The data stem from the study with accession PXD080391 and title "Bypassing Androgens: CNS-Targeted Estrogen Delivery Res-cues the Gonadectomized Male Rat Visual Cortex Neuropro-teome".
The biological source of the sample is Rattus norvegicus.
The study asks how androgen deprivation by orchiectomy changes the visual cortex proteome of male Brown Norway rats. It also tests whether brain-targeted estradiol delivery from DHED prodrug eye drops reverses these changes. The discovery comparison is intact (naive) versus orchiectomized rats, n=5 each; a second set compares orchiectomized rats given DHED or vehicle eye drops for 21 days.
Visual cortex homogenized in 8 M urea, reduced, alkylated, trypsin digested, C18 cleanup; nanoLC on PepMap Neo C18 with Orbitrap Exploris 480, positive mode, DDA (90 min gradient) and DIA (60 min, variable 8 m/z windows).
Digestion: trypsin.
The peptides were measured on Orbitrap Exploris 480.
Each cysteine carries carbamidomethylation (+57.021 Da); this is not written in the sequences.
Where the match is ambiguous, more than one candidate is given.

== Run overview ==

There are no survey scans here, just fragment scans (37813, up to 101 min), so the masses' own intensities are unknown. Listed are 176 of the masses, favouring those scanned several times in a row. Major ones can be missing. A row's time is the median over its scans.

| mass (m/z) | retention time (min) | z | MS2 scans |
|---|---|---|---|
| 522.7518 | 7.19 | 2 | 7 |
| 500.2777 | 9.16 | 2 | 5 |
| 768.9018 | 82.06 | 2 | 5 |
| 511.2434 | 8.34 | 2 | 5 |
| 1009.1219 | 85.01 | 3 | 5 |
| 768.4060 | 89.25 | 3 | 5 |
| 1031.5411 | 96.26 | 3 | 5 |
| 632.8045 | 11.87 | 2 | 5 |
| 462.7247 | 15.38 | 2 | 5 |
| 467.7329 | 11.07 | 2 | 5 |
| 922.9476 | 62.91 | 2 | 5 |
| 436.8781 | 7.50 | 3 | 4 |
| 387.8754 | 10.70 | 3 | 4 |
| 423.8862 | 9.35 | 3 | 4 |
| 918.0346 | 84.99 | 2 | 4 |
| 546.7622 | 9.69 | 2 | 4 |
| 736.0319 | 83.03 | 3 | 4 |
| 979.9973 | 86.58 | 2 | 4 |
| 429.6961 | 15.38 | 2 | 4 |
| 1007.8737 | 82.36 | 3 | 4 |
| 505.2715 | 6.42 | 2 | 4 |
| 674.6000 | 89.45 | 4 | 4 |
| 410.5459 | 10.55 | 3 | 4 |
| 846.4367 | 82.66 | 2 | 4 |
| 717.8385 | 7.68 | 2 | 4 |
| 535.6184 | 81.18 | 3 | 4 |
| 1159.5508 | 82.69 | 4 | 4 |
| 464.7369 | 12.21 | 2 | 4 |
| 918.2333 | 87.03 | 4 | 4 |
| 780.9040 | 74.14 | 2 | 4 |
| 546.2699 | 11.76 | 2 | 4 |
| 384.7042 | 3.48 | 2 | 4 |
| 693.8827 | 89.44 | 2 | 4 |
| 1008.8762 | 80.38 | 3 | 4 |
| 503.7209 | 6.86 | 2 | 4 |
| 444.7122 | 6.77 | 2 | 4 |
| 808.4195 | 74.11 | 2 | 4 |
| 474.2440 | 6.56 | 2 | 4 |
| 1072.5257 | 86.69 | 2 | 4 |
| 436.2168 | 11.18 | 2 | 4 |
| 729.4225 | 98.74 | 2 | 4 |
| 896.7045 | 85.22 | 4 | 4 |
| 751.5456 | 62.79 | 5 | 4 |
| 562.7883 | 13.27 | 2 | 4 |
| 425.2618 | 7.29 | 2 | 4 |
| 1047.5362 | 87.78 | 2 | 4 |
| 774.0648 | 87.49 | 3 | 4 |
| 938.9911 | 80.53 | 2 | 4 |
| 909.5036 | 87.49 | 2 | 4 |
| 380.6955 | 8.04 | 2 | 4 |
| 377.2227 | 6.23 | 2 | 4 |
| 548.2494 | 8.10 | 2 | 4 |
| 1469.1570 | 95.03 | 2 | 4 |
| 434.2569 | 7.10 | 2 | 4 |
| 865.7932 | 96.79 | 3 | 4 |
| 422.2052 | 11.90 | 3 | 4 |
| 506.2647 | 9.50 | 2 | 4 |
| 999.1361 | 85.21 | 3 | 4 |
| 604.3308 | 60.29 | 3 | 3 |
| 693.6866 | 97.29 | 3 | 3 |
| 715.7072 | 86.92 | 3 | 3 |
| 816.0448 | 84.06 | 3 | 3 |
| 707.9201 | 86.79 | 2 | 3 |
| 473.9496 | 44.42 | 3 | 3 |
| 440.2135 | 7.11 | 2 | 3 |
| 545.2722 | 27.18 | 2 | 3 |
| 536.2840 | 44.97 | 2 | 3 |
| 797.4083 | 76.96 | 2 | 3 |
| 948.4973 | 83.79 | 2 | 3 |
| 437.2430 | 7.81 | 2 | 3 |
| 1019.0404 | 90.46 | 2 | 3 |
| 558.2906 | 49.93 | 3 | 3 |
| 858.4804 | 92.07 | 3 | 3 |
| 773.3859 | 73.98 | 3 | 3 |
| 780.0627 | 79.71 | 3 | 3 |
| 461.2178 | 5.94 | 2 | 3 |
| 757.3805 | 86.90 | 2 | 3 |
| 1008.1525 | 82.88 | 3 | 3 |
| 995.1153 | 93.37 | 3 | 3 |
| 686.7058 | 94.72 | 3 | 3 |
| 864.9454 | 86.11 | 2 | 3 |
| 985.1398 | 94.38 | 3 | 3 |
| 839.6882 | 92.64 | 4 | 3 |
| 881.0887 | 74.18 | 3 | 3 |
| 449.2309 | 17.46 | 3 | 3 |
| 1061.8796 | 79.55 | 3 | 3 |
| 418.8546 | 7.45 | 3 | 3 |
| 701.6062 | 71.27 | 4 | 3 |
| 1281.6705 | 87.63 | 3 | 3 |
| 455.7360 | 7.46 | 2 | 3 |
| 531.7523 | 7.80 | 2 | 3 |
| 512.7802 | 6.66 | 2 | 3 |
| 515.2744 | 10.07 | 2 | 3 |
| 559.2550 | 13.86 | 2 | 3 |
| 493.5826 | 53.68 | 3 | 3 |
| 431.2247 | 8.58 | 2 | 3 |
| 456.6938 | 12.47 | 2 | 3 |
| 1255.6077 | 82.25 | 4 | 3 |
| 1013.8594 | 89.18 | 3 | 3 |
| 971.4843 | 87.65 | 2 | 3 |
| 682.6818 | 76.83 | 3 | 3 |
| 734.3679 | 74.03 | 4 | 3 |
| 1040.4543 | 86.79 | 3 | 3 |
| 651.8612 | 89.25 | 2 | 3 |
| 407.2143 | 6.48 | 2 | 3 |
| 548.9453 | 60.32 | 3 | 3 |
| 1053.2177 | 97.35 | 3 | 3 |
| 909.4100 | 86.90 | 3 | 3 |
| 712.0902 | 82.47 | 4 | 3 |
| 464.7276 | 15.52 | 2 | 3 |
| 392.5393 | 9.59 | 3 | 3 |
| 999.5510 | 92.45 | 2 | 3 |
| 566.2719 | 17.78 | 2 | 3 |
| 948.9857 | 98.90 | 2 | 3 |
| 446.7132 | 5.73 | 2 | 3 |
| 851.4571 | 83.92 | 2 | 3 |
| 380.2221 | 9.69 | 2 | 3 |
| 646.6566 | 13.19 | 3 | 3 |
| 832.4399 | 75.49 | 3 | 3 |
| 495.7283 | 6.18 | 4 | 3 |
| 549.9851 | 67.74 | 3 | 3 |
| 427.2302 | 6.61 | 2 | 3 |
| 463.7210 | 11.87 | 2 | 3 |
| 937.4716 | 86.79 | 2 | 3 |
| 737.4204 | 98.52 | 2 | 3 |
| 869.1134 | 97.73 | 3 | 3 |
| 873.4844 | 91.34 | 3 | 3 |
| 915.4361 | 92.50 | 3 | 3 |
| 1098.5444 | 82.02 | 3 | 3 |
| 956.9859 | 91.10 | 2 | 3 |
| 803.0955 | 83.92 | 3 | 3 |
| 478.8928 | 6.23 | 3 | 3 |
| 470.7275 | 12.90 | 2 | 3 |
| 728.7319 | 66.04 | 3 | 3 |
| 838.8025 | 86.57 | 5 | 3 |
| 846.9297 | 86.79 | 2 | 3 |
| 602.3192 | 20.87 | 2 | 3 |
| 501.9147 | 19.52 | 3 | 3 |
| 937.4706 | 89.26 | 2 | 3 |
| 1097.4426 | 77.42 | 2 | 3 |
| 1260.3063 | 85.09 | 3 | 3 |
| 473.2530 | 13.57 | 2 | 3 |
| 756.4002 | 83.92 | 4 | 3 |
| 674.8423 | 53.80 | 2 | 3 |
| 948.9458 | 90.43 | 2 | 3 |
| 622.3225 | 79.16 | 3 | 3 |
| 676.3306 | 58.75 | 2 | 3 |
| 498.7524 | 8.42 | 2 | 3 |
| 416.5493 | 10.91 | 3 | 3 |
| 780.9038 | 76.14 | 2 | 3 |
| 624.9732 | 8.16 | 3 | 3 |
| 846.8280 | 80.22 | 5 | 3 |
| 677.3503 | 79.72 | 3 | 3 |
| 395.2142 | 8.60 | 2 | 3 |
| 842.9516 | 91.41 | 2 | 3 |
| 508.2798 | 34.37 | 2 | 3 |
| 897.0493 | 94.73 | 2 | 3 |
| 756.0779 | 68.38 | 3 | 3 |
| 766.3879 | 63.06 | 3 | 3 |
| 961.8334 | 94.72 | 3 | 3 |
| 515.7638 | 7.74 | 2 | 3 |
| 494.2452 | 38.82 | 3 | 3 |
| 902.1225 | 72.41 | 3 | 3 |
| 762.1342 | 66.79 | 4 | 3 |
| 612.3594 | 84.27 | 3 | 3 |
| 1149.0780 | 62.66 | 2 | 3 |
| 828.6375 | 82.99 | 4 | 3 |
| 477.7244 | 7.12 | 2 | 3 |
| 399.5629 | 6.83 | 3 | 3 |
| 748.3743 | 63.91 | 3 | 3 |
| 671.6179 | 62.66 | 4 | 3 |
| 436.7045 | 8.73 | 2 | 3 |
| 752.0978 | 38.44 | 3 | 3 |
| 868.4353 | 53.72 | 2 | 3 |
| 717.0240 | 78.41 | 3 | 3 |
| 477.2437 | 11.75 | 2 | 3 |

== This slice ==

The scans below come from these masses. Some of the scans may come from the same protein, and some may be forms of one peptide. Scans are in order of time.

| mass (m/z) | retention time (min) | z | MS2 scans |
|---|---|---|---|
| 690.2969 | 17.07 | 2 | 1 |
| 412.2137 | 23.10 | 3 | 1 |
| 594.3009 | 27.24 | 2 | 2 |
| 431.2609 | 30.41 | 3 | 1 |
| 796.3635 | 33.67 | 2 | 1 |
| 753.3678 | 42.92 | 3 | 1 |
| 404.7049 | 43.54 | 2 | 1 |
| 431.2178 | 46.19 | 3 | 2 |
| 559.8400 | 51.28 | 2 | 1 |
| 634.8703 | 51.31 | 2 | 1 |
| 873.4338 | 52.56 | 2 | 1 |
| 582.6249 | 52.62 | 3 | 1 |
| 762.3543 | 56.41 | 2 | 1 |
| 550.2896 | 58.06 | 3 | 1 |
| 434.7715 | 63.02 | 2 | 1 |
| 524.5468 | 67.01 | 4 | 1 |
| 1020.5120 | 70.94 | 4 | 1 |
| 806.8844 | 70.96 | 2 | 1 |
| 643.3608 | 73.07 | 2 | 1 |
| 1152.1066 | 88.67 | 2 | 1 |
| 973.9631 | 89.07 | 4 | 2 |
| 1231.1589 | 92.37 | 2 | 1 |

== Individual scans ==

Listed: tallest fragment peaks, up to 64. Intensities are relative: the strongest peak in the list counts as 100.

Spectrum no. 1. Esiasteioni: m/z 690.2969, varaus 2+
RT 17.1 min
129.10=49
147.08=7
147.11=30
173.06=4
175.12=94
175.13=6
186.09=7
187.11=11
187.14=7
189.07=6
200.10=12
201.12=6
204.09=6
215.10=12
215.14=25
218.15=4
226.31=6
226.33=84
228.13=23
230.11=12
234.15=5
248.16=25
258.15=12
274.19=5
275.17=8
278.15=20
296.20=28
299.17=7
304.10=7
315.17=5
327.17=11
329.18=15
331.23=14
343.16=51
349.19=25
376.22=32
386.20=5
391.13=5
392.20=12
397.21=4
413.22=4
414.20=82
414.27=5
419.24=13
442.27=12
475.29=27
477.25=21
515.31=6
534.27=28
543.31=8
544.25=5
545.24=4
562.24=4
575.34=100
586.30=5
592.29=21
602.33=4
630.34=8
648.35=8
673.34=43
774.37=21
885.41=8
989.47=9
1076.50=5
Top hit: MGDSSQGDNNVQK - probable
Protein: Ubiquitin-protein ligase E3A (Ube3a, A0ABK0L068)
Fragment ions:
y1-H2O	129.10
y1	147.11
b2	189.07
y2-NH3	258.15
y2	275.17
b3	304.10
b4	391.13
y5	602.33
y7	774.37
y8-NH3	885.41
y9	989.47
y10	1076.50

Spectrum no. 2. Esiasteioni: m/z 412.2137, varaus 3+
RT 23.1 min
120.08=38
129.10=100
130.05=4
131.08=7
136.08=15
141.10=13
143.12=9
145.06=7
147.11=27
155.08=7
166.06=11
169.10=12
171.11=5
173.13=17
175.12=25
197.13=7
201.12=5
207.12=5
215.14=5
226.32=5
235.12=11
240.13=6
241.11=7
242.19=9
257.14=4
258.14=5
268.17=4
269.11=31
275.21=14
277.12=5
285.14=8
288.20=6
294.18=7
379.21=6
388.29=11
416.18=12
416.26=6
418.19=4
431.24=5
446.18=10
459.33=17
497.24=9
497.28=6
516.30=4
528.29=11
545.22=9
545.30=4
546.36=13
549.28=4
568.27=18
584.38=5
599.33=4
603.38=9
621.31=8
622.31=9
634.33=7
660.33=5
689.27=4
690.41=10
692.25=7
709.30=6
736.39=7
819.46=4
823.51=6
Top hit: MHFESGSALKK - secure
Protein: Ubiquitin carboxyl-terminal hydrolase isozyme L3 (Uchl3, Q91Y78)
Fragment ions:
Imm-F	120.08
y1-H2O	129.10
y1	147.11
a2	241.11
b2	269.11
y2	275.21
y3	388.29
b3	416.18
y4	459.33
b4	545.22
y5	546.36
y6	603.38
b6	689.27
y7	690.41
y8	819.46
Likely also present: CREMDEQIR, 3+, precursor 412.85. Ions: y1 175.12, y2 288.20, y3 416.26, b3 446.18, y4 545.30, y5 660.33, b5 692.25

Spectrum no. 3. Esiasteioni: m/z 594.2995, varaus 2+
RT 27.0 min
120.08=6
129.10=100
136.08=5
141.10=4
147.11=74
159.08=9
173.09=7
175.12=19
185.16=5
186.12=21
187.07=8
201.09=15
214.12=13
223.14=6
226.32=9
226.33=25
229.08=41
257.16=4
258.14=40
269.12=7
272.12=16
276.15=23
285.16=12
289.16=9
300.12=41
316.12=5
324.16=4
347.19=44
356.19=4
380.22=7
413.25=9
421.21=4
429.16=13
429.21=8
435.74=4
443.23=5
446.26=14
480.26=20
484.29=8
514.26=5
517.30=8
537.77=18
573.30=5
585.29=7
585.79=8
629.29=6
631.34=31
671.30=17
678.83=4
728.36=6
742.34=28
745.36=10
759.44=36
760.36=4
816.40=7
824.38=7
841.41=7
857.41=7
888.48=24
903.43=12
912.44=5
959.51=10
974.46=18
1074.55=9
Top hit: [Acetyl]-ADAEKNAVAEK - secure
Protein: Outer kinetochore KNL1 complex subunit ZWINT (Zwint, Q8VIL3)
Fragment ions:
y1-H2O	129.10
y1	147.11
int DA-CO	159.08
int DA	187.07
a2	201.09
b2	229.08
y2-H2O	258.14
a3	272.12
y2	276.15
int NAV	285.16
b3	300.12
int DAE	316.12
y3	347.19
int NAVA	356.19
y7 2+	380.22
int KNAV	413.25
b8 2+	421.21
b4	429.16
y8-H2O 2+	435.74
int AEKN	443.23
y4	446.26
y9 2+	480.26
y5	517.30
y10 2+	537.77
p-H2O 2+	585.29
p-H2O 2+ isotope	585.79
y6	631.34
b6	671.30
b7	742.34
y7	759.44
b8-NH3	824.38
b8	841.41
y8	888.48
b9	912.44
y9	959.51
y10	1074.55

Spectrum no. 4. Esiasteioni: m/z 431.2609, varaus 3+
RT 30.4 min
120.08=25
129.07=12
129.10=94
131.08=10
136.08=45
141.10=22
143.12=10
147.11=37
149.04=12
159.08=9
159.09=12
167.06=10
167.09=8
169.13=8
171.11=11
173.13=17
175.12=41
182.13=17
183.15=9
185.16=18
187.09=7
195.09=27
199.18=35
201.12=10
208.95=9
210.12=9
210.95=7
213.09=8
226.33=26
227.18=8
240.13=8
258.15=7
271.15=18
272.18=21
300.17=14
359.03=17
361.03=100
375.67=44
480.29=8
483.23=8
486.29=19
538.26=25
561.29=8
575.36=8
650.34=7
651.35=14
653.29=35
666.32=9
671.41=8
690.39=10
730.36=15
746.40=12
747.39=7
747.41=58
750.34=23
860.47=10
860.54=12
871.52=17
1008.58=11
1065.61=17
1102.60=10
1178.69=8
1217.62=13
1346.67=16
Top hit: LIGHSLGKPLEK - probable
Protein: Rab3 GTPase-activating protein catalytic subunit (Rab3gap1, F1LP59)
Fragment ions:
y1-H2O	129.10
y1	147.11
a2	199.18
b2	227.18
y2-H2O	258.15
y4	486.29
y6	671.41
y8	871.52
y9	1008.58
y10	1065.61
y11	1178.69

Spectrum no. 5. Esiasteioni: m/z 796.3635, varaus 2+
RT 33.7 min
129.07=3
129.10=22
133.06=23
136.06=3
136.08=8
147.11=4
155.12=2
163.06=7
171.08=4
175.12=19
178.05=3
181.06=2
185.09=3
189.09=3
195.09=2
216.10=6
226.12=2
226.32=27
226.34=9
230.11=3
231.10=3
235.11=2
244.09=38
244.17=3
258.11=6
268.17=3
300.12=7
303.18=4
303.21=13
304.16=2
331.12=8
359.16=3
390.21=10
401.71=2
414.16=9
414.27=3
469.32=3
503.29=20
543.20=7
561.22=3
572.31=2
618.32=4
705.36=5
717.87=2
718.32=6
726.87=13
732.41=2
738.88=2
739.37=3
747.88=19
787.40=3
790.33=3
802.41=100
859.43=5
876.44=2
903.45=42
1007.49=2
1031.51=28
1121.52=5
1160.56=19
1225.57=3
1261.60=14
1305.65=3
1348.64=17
Top hit: DQSTEQTPSDLSQR - secure
Protein: Deubiquitinating protein VCPIP1 (Vcpip1, Q8CF97)
Fragment ions:
int ST-H2O	171.08
y1	175.12
int PS	185.09
int ST	189.09
a2	216.10
int QT	230.11
int TE	231.10
b2	244.09
int EQ	258.11
int PSD	300.12
y2	303.18
b3	331.12
int TEQ	359.16
y3	390.21
y7 2+	401.71
b4-H2O	414.16
y4	503.29
b5-H2O	543.20
b5	561.22
y5	618.32
y6	705.36
b7	790.33
y7	802.41
y8	903.45
y9	1031.51
y10	1160.56
y11	1261.60
y12	1348.64

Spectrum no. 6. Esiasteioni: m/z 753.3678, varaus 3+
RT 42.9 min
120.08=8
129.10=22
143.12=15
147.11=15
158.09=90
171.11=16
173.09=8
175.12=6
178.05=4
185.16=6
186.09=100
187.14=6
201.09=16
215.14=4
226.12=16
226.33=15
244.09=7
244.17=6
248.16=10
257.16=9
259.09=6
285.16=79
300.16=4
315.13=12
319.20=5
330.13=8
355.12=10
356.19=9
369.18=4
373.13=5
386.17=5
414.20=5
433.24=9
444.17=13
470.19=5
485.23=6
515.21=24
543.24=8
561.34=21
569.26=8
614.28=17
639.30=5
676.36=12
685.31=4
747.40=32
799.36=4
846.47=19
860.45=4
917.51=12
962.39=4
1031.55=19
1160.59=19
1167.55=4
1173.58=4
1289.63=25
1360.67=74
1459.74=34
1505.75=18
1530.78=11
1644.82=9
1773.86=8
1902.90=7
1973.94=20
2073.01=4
Top hit: NAVAEENAVAEENAVADKNATK - secure
Protein: Outer kinetochore KNL1 complex subunit ZWINT (Zwint, Q8VIL3)
Fragment ions:
y1-H2O	129.10
int AV-CO	143.12
y1	147.11
a2	158.09
int AV	171.11
int AT	173.09
b2	186.09
int AE	201.09
int EN	244.09
y2	248.16
a3	257.16
int EE	259.09
b3	285.16
int VAE	300.16
int ENA	315.13
y3	319.20
int AEE	330.13
int EEN-H2O	355.12
b4	356.19
int EEN	373.13
int ENAV	414.20
y4	433.24
int AEEN	444.17
b5	485.23
y5	561.34
b6	614.28
y6	676.36
y7	747.40
b8	799.36
y8	846.47
y9	917.51
y10	1031.55
y11	1160.59
y12	1289.63
y13	1360.67
y14	1459.74
y15	1530.78
y16	1644.82
y17	1773.86
y18	1902.90
y19	1973.94
y20	2073.01

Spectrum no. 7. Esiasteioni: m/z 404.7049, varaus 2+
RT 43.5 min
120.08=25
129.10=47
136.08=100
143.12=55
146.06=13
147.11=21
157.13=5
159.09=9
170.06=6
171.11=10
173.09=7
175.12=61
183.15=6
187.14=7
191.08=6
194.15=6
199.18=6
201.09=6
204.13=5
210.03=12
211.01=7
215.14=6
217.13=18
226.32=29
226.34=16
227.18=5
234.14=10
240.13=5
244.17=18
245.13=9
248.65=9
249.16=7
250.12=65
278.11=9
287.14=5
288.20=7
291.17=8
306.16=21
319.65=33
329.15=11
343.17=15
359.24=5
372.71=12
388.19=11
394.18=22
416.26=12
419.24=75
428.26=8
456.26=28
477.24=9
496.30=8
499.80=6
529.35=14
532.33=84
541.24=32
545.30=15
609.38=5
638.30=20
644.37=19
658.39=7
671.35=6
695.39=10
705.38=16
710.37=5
Top hit: M[Oxidation]AIWGSK - probable
Protein: Glutathione S-transferase Mu 7 (Gstm7, P08009)
Fragment ions:
y1-H2O	129.10
y1	147.11
Imm-W	159.09
a2	191.08
y2	234.14
y3	291.17
p-CH4SO 2+	372.71
y4	477.24

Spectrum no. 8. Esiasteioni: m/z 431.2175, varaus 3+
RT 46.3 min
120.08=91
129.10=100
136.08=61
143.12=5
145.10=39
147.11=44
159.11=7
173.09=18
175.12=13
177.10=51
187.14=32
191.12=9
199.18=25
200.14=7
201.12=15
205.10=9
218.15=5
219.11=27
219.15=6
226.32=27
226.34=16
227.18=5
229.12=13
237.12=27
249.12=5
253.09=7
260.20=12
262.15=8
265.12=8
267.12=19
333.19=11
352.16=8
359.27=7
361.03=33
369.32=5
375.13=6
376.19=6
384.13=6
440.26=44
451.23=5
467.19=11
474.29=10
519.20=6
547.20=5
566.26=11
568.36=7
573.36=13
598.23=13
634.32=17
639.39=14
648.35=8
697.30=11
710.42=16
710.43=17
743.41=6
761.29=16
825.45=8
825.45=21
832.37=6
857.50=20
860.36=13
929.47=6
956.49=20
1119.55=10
Top hit: ATYMDHVDVIK - secure
Protein: Outer kinetochore KNL1 complex subunit ZWINT (Zwint, Q8VIL3)
Fragment ions:
y1-H2O	129.10
Imm-Y	136.08
a2	145.10
y1	147.11
b2	173.09
y2	260.20
int DHV	352.16
y3	359.27
int MDH	384.13
int HVDV	451.23
b8 2+	467.19
y4	474.29
int YMDH	547.20
y5	573.36
y6	710.42
y7	825.45
y8	956.49
y9	1119.55
Likely also present: GFVEFAAKPPAR, 3+, precursor 430.57. Ions: y1 175.12, b2 205.10, y4 440.26, y5 568.36, y6 639.39, y7 710.43, y8 857.50

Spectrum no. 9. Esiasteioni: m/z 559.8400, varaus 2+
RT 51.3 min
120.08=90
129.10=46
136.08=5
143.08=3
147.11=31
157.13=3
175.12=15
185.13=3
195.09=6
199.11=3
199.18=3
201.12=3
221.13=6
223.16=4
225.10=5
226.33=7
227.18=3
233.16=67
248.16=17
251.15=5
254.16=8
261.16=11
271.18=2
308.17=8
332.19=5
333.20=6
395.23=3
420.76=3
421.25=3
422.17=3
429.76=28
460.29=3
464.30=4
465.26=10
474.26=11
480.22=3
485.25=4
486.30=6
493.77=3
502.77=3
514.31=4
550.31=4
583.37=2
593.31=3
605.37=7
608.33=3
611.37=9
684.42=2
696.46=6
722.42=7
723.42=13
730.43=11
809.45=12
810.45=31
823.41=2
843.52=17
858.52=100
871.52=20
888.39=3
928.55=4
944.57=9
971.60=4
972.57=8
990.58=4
Top hit: FLPRPLFTK - secure
Protein: Glutathione S-transferase Mu 7 (Gstm7, P08009)
Fragment ions:
Imm-F	120.08
y1-H2O	129.10
y1	147.11
a2	233.16
y2	248.16
int PR	254.16
b2	261.16
y3	395.23
y7-H2O 2+	420.76
y7-NH3 2+	421.25
y7 2+	429.76
int LPRP	464.30
y8 2+	486.30
b4	514.31
a5	583.37
y5	605.37
b5	611.37
a7	843.52
y7	858.52
b7	871.52
a8	944.57
y8	971.60
b8	972.57

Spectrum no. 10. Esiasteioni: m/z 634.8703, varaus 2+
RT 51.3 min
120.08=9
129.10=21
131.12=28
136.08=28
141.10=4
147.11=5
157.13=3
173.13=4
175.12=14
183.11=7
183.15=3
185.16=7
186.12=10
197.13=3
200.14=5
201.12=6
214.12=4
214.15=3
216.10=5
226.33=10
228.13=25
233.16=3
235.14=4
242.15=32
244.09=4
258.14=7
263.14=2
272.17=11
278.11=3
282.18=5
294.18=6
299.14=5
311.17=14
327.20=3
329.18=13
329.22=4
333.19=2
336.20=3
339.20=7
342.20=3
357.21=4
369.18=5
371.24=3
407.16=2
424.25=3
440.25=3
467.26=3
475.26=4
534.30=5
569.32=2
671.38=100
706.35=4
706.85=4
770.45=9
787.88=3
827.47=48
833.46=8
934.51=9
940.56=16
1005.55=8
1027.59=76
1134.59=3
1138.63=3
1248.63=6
Top hit: LQSLGVPVAAASR - secure
Protein: Magnesium-dependent phosphatase 1 (Mdp1, D4A4U3)
Fragment ions:
int SL-CO	173.13
y1	175.12
int SL-H2O	183.11
int VP	197.13
int SL	201.12
int AAA	214.12
a2	214.15
int QS	216.10
b2	242.15
int SLG	258.14
b3-H2O	311.17
b3	329.18
y3	333.19
y7 2+	336.20
int PVAA	339.20
int SLGV	357.21
b4-H2O	424.25
y5	475.26
y12-H2O 2+	569.32
y7	671.38
y8	770.45
y9	827.47
y10	940.56
y11	1027.59
y12-NH3	1138.63
Likely also present: INVYYNEATGNKYVPR, 3+, precursor 634.32. Ions: b2 228.13, y2 272.17, b3 327.20, y3 371.24, y4 534.30, y7 833.46, y8 934.51, y9 1005.55, y10 1134.59, y11 1248.63

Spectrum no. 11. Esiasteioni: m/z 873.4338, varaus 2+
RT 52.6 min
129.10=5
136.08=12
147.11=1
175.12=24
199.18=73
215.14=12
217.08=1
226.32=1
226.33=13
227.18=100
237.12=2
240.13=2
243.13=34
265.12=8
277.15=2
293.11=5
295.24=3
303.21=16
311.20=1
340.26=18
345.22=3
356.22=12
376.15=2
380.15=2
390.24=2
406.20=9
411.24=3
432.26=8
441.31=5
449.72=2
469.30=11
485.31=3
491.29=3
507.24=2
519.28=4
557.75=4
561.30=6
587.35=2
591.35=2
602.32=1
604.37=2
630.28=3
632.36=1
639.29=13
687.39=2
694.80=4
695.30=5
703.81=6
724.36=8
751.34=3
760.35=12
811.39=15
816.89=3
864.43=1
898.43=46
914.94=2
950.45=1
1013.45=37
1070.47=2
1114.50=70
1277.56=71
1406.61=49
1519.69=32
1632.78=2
Top hit: LLLEYTDSSYEEKR - secure
Protein: Glutathione S-transferase Mu 7 (Gstm7, P08009) (or a close relative)
Fragment ions:
Imm-Y	136.08
y1	175.12
a2	199.18
int LE-CO	215.14
int TD	217.08
b2	227.18
int YT-CO	237.12
int LE	243.13
int YT	265.12
int EY	293.11
y2	303.21
b3	340.26
int LLE	356.22
int YTD	380.15
int LEY	406.20
y3	432.26
a4	441.31
y7 2+	449.72
b4	469.30
int LLEY	519.28
y9 2+	557.75
y4	561.30
a5	604.37
y10-H2O 2+	630.28
b5	632.36
y10 2+	639.29
y11-H2O 2+	694.80
y11-H2O 2+ isotope	695.30
y11 2+	703.81
y5	724.36
y12-H2O 2+	751.34
y12 2+	760.35
y6	811.39
y13 2+	816.89
p-H2O 2+	864.43
y7	898.43
y8	1013.45
y9	1114.50
y10	1277.56
y11	1406.61
y12	1519.69
y13	1632.78

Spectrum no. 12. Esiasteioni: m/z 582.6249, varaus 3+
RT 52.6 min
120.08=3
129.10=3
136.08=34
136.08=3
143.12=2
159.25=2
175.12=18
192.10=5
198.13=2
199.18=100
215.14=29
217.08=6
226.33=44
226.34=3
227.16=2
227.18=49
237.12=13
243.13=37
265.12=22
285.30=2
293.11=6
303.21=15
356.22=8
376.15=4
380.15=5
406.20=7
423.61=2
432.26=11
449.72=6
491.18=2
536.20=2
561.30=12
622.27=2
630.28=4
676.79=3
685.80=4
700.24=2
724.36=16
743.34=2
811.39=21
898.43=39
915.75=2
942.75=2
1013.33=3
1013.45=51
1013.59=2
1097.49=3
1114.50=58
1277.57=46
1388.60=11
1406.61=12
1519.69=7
The same neutral mass as scan 11, in a different charge state and at about the same time. The peaks in common include scan 11's y6, y7, y7 2+, y8, y9, y10, y11 and y12.
Top hit: LLLEYTDSSYEEKR - secure
Protein: Glutathione S-transferase Mu 7 (Gstm7, P08009) (or a close relative)
Fragment ions:
Imm-Y	136.08
y1	175.12
a2	199.18
int LE-CO	215.14
int TD	217.08
b2	227.18
int YT-CO	237.12
int LE	243.13
int YT	265.12
int EY	293.11
y2	303.21
int LLE	356.22
int YTD	380.15
y6 2+	406.20
y3	432.26
y7 2+	449.72
y4	561.30
y10-H2O 2+	630.28
y5	724.36
y6	811.39
y7	898.43
y8	1013.45
y9	1114.50
y10	1277.57
y11-H2O	1388.60
y11	1406.61
y12	1519.69

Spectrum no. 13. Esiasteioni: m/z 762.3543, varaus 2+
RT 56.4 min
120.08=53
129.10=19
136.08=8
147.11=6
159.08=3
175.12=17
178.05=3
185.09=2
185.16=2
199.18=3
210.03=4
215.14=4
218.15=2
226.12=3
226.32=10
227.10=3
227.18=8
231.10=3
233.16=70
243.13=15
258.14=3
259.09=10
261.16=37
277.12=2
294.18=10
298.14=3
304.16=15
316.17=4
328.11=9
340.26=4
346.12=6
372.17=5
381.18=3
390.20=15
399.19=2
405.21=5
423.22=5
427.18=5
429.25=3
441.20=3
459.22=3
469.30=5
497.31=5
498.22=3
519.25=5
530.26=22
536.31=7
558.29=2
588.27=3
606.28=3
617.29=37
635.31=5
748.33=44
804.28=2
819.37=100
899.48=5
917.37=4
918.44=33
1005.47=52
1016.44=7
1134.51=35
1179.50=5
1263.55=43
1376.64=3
Top hit: FLEESVAMSPEER - secure
Protein: Ubiquitin carboxyl-terminal hydrolase isozyme L3 (Uchl3, Q91Y78)
Fragment ions:
Imm-F	120.08
y1	175.12
int SP	185.09
int LE-CO	215.14
int PE	227.10
int EE-CO	231.10
a2	233.16
int LE	243.13
int SVA	258.14
int EE	259.09
b2	261.16
y2	304.16
int EES-H2O	328.11
int EES	346.12
int LEE	372.17
b3	390.20
b4	519.25
y4	530.26
b5-H2O	588.27
b5	606.28
y5	617.29
y6	748.33
y7	819.37
y8	918.44
y9	1005.47
y10	1134.51
y11	1263.55
y12	1376.64

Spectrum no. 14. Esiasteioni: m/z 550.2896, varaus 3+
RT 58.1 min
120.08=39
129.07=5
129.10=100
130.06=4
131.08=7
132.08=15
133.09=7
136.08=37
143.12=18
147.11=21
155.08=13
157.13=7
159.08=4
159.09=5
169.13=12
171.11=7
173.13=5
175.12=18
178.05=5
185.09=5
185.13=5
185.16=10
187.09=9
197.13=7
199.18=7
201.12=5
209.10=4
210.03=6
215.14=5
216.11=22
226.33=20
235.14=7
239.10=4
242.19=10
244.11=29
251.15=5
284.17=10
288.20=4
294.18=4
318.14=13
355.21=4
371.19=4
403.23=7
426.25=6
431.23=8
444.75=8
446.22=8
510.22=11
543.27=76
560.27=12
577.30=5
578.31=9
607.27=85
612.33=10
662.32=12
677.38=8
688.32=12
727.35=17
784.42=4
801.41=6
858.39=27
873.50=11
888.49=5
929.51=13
Top hit: LKPGYLEQLPGM[Oxidation]MR - uncertain; or LKPGYLEQLPGMM[Oxidation]R - uncertain
The doubt is over which residue is modified.
Protein: Glutathione S-transferase Mu 7 (Gstm7, P08009)
Fragment ions (best match):
Imm-Y	136.08
y1	175.12
b2	242.19
int PGY	318.14
int LEQ	371.19
int PGYL	431.23
y4-CH4SO	446.22
y4	510.22
y5-CH4SO	543.27
int PGYLE	560.27
y5	607.27
y7-CH4SO	784.42
b8	929.51
Likely also present: GWMDWAAHK, 2+, precursor 551.25. Ions: y1 147.11, b2 244.11, y2 284.17, y3 355.21, y4 426.25, y5 612.33, y6 727.35, y7 858.39

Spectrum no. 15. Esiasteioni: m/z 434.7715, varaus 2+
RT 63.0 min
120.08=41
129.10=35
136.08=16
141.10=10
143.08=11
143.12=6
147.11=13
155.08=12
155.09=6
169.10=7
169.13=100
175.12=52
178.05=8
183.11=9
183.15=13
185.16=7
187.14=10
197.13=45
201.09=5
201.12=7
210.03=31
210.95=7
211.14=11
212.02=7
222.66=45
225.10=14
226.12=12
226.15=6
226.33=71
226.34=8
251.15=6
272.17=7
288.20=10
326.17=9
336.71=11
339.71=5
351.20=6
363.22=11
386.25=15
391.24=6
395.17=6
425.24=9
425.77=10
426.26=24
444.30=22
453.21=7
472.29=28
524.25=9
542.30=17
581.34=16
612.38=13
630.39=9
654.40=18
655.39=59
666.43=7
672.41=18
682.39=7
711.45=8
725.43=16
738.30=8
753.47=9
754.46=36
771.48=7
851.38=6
Top hit: PVLDRIR - probable
Protein: Tubulin alpha-4A chain (Tuba4a, Q5XIF6) (or a close relative)
Fragment ions:
a2	169.13
y1	175.12
b2	197.13
y2	288.20
y5 2+	336.71
y6 2+	386.25
b4	425.24
p-H2O 2+	425.77
p-NH3 2+	426.26
y3	444.30
y4-NH3	542.30
b5	581.34
y5-H2O	654.40
y5-NH3	655.39
y5	672.41
y6-H2O	753.47
y6-NH3	754.46
y6	771.48

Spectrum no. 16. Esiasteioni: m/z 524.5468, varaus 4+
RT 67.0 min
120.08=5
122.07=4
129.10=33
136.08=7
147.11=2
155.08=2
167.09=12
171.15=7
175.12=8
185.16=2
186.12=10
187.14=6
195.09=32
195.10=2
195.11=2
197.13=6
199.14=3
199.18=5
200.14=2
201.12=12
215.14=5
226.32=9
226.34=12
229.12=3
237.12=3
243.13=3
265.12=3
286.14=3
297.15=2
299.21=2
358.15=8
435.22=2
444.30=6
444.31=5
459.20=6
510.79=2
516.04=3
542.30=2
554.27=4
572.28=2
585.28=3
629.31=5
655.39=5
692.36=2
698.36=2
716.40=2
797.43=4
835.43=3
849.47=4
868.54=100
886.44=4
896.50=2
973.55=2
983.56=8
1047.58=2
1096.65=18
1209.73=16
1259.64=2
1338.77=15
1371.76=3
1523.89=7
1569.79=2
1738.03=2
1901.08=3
Top hit: GHYTIGKEIIDPVLDRIR - secure
Protein: Tubulin alpha-4A chain (Tuba4a, Q5XIF6)
Fragment ions:
Imm-Y	136.08
a2	167.09
y1	175.12
int GK	186.12
int TI-CO	187.14
b2	195.09
int PV	197.13
int ID-CO	201.12
int TI	215.14
int ID	229.12
int YT-CO	237.12
int EI	243.13
int YT	265.12
int IGK	299.21
b3	358.15
y3	444.30
b4	459.20
y4-NH3	542.30
b5-H2O	554.27
b5	572.28
b6	629.31
y5-NH3	655.39
y7	868.54
b8	886.44
y8	983.56
y9	1096.65
y10	1209.73
y11	1338.77
y13	1523.89
y15	1738.03
y16	1901.08

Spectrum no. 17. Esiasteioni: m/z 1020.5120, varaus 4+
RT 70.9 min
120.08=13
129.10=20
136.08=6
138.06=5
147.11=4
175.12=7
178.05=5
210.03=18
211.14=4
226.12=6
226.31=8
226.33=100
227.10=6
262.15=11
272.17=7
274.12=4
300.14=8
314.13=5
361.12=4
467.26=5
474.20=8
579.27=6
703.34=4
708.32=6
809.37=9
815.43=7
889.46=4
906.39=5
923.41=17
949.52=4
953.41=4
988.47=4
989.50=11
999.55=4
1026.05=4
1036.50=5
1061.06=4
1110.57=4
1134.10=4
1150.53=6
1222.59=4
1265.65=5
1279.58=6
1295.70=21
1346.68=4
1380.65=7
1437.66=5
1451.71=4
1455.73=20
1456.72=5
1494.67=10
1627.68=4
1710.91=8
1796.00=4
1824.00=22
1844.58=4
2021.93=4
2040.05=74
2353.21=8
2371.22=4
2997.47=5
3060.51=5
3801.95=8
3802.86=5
Top hit: KVEAVSSSVRPGNLQTGLPESFSLTGGTENLNTETTDSR - probable
Protein: Deubiquitinating protein VCPIP1 (Vcpip1, Q8CF97)
Fragment ions:
Imm-F	120.08
y1	175.12
b2-NH3	211.14
y2	262.15
int PES	314.13
y5	579.27
y6	708.32
y7	809.37
y8	923.41
y9	1036.50
y10	1150.53
y11	1279.58
y14	1494.67
b17	1710.91
a18	1796.00
b18	1824.00
b23-H2O	2353.21
b23	2371.22

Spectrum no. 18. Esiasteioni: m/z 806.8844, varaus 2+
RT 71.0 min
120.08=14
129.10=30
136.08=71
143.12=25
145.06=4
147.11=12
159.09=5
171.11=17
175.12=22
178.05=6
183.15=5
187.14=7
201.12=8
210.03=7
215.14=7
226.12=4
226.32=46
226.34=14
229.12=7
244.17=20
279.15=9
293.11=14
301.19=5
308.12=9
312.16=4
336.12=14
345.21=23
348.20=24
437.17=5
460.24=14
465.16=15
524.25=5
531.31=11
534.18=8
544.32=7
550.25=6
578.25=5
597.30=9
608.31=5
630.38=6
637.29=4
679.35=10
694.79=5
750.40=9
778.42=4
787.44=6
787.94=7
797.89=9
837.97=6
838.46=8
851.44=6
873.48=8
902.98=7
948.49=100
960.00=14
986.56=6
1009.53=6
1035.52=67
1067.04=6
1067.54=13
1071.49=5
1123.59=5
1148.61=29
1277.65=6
Top hit: RSSDEKCSGLTASSK - outside chance
Fragment ions:
y1-H2O	129.10
y1	147.11
y8	750.40
p-H2O 2+	797.89

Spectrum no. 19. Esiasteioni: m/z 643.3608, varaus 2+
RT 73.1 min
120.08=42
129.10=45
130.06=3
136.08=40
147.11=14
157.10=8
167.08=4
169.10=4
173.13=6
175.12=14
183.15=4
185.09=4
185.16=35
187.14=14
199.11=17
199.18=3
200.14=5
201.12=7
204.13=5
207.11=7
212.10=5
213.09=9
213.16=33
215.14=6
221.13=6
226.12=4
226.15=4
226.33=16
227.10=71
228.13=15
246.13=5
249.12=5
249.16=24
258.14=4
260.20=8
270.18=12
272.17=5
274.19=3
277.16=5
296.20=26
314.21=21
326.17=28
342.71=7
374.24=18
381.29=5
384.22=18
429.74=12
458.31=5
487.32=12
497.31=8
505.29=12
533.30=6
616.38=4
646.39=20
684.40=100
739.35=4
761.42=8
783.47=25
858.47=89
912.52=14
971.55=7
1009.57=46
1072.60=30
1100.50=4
Top hit: LYPEVPEILGR - secure
Protein: Magnesium-dependent phosphatase 1 (Mdp1, D4A4U3)
Fragment ions:
Imm-Y	136.08
y1	175.12
a2	249.16
b2	277.16
int PEV	326.17
y6 2+	342.71
y4	458.31
y9 2+	505.29
y6	684.40
y7	783.47
y8	912.52
y9	1009.57
Likely also present: LVTLPDITSVAR, 2+, precursor 642.88. Ions: b2 213.16, b3 314.21, y5 533.30, y6 646.39, y7 761.42, y8 858.47, y9 971.55, y10 1072.60

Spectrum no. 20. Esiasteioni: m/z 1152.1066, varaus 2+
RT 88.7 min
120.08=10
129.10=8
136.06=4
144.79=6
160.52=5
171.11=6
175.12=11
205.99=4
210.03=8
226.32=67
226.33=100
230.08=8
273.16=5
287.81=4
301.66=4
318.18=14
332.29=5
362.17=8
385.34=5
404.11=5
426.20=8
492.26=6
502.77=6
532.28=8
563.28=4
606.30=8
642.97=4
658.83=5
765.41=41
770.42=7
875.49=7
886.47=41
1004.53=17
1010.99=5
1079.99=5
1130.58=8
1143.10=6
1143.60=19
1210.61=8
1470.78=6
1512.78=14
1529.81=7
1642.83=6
Top hit: AVFVDLEPTVIDEIRNGPYR - probable
Protein: Tubulin alpha-4A chain (Tuba4a, Q5XIF6)
Fragment ions:
Imm-F	120.08
b2	171.11
y1	175.12
b3	318.18
int FVD	362.17
y4	492.26
b5	532.28
y5	606.30
y13 2+	765.41
y7	875.49
y15 2+	886.47
y8	1004.53
p-H2O 2+	1143.10
p-NH3 2+	1143.60
y13-NH3	1512.78
y13	1529.81

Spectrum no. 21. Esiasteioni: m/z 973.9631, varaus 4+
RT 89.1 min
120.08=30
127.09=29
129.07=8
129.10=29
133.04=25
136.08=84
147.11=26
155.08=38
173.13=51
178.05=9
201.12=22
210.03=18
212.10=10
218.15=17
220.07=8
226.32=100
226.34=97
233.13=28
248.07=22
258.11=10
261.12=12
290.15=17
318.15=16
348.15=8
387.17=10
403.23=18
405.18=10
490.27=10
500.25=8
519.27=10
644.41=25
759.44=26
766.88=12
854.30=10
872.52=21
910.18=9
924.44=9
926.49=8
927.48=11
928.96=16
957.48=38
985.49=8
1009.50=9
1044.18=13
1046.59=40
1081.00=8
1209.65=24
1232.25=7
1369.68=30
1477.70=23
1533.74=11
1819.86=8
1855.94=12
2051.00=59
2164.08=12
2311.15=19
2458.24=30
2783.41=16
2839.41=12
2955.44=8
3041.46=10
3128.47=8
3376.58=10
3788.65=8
Top hit: not identified

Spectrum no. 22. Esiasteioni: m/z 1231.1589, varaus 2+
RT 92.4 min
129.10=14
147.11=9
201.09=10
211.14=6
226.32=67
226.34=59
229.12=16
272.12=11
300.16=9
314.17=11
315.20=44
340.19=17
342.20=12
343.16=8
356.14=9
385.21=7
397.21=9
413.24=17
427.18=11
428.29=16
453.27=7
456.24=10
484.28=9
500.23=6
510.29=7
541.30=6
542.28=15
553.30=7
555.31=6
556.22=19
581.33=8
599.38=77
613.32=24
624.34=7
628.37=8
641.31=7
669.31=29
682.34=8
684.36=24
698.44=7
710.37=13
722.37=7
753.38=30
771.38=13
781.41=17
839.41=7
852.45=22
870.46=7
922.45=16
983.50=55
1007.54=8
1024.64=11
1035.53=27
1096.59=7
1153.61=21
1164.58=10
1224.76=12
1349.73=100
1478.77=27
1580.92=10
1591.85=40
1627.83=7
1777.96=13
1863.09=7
Top hit: EVLAEAASVLEPVGLPEEAELPAK - probable
Protein: Outer kinetochore KNL1 complex subunit ZWINT (Zwint, Q8VIL3)
Fragment ions:
y1-H2O	129.10
y1	147.11
int AE	201.09
int LP	211.14
b2	229.12
int AEA	272.12
int LAE	314.17
y3	315.20
int LEP	340.19
b3	342.20
int AEAA	343.16
int PEE	356.14
int LAEA	385.21
int GLPE	397.21
b4	413.24
int PEEA	427.18
y4	428.29
b5	542.28
int PEEAE	556.22
b6	613.32
y6	628.37
int PEEAEL	669.31
b7	684.36
b8-H2O	753.38
b8	771.38
b9-H2O	852.45
b9	870.46
y9	983.50
y10	1096.59
y11	1153.61
y13	1349.73
y14	1478.77
y15	1591.85
y17	1777.96

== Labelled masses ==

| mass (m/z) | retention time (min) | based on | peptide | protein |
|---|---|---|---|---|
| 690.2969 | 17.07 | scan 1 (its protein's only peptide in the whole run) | MGDSSQGDNNVQK | Ube3a (rests on one peptide) |
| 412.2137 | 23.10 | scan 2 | MHFESGSALKK | Uchl3 |
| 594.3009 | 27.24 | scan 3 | [Acetyl]-ADAEKNAVAEK | Zwint |
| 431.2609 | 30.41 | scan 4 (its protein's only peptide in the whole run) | LIGHSLGKPLEK | Rab3gap1 (rests on one peptide) |
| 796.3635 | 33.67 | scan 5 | DQSTEQTPSDLSQR | Vcpip1 |
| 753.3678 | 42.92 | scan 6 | NAVAEENAVAEENAVADKNATK | Zwint |
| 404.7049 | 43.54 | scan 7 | M[Oxidation]AIWGSK | Gstm7 |
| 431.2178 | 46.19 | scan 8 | ATYMDHVDVIK | Zwint |
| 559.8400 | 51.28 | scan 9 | FLPRPLFTK | Gstm7 |
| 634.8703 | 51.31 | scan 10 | LQSLGVPVAAASR | Mdp1 |
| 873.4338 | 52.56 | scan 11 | LLLEYTDSSYEEKR | Gstm7 (or a close relative) |
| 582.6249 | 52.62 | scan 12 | LLLEYTDSSYEEKR | Gstm7 (or a close relative) |
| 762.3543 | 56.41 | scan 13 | FLEESVAMSPEER | Uchl3 |
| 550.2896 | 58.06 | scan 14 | LKPGYLEQLPGM[Oxidation]MR (site uncertain) | Gstm7 |
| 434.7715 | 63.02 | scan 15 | PVLDRIR | Tuba4a (or a close relative) |
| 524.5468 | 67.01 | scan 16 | GHYTIGKEIIDPVLDRIR | Tuba4a |
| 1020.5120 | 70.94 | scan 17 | KVEAVSSSVRPGNLQTGLPESFSLTGGTENLNTETTDSR | Vcpip1 |
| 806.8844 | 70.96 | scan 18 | RSSDEKCSGLTASSK (only a guess) | - |
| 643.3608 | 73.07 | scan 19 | LYPEVPEILGR | Mdp1 |
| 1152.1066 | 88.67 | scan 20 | AVFVDLEPTVIDEIRNGPYR | Tuba4a |
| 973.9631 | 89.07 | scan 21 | unassigned | - |
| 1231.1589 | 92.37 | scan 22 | EVLAEAASVLEPVGLPEEAELPAK | Zwint |

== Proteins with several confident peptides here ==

- Scans 2 and 13: 2 peptides of Ubiquitin carboxyl-terminal hydrolase isozyme L3 (Uchl3, Q91Y78). These scans cover residues 111-134 of its 230 residues.
- Scans 3, 6, 8 and 22: 4 peptides of Outer kinetochore KNL1 complex subunit ZWINT (Zwint, Q8VIL3). These scans cover residues 2-58 and 123-133 of its 266 residues.
- Scans 5 and 17: 2 peptides of Deubiquitinating protein VCPIP1 (Vcpip1, Q8CF97). These scans cover residues 1125-1177 of its 1221 residues.
- Scans 7, 9, 11, 12 and 14: 4 peptides of Glutathione S-transferase Mu 7 (Gstm7, P08009). These scans cover residues 19-32, 123-136 and 203-218 of its 218 residues. 1 of the peptides could also come from a close relative.
- Scans 10 and 19: 2 peptides of Magnesium-dependent phosphatase 1 (Mdp1, D4A4U3). These scans cover residues 47-70 of its 236 residues.
- Scans 15, 16 and 20: 3 peptides of Tubulin alpha-4A chain (Tuba4a, Q5XIF6). These scans cover residues 65-84 and 106-123 of its 448 residues. 1 of the peptides could also come from a close relative.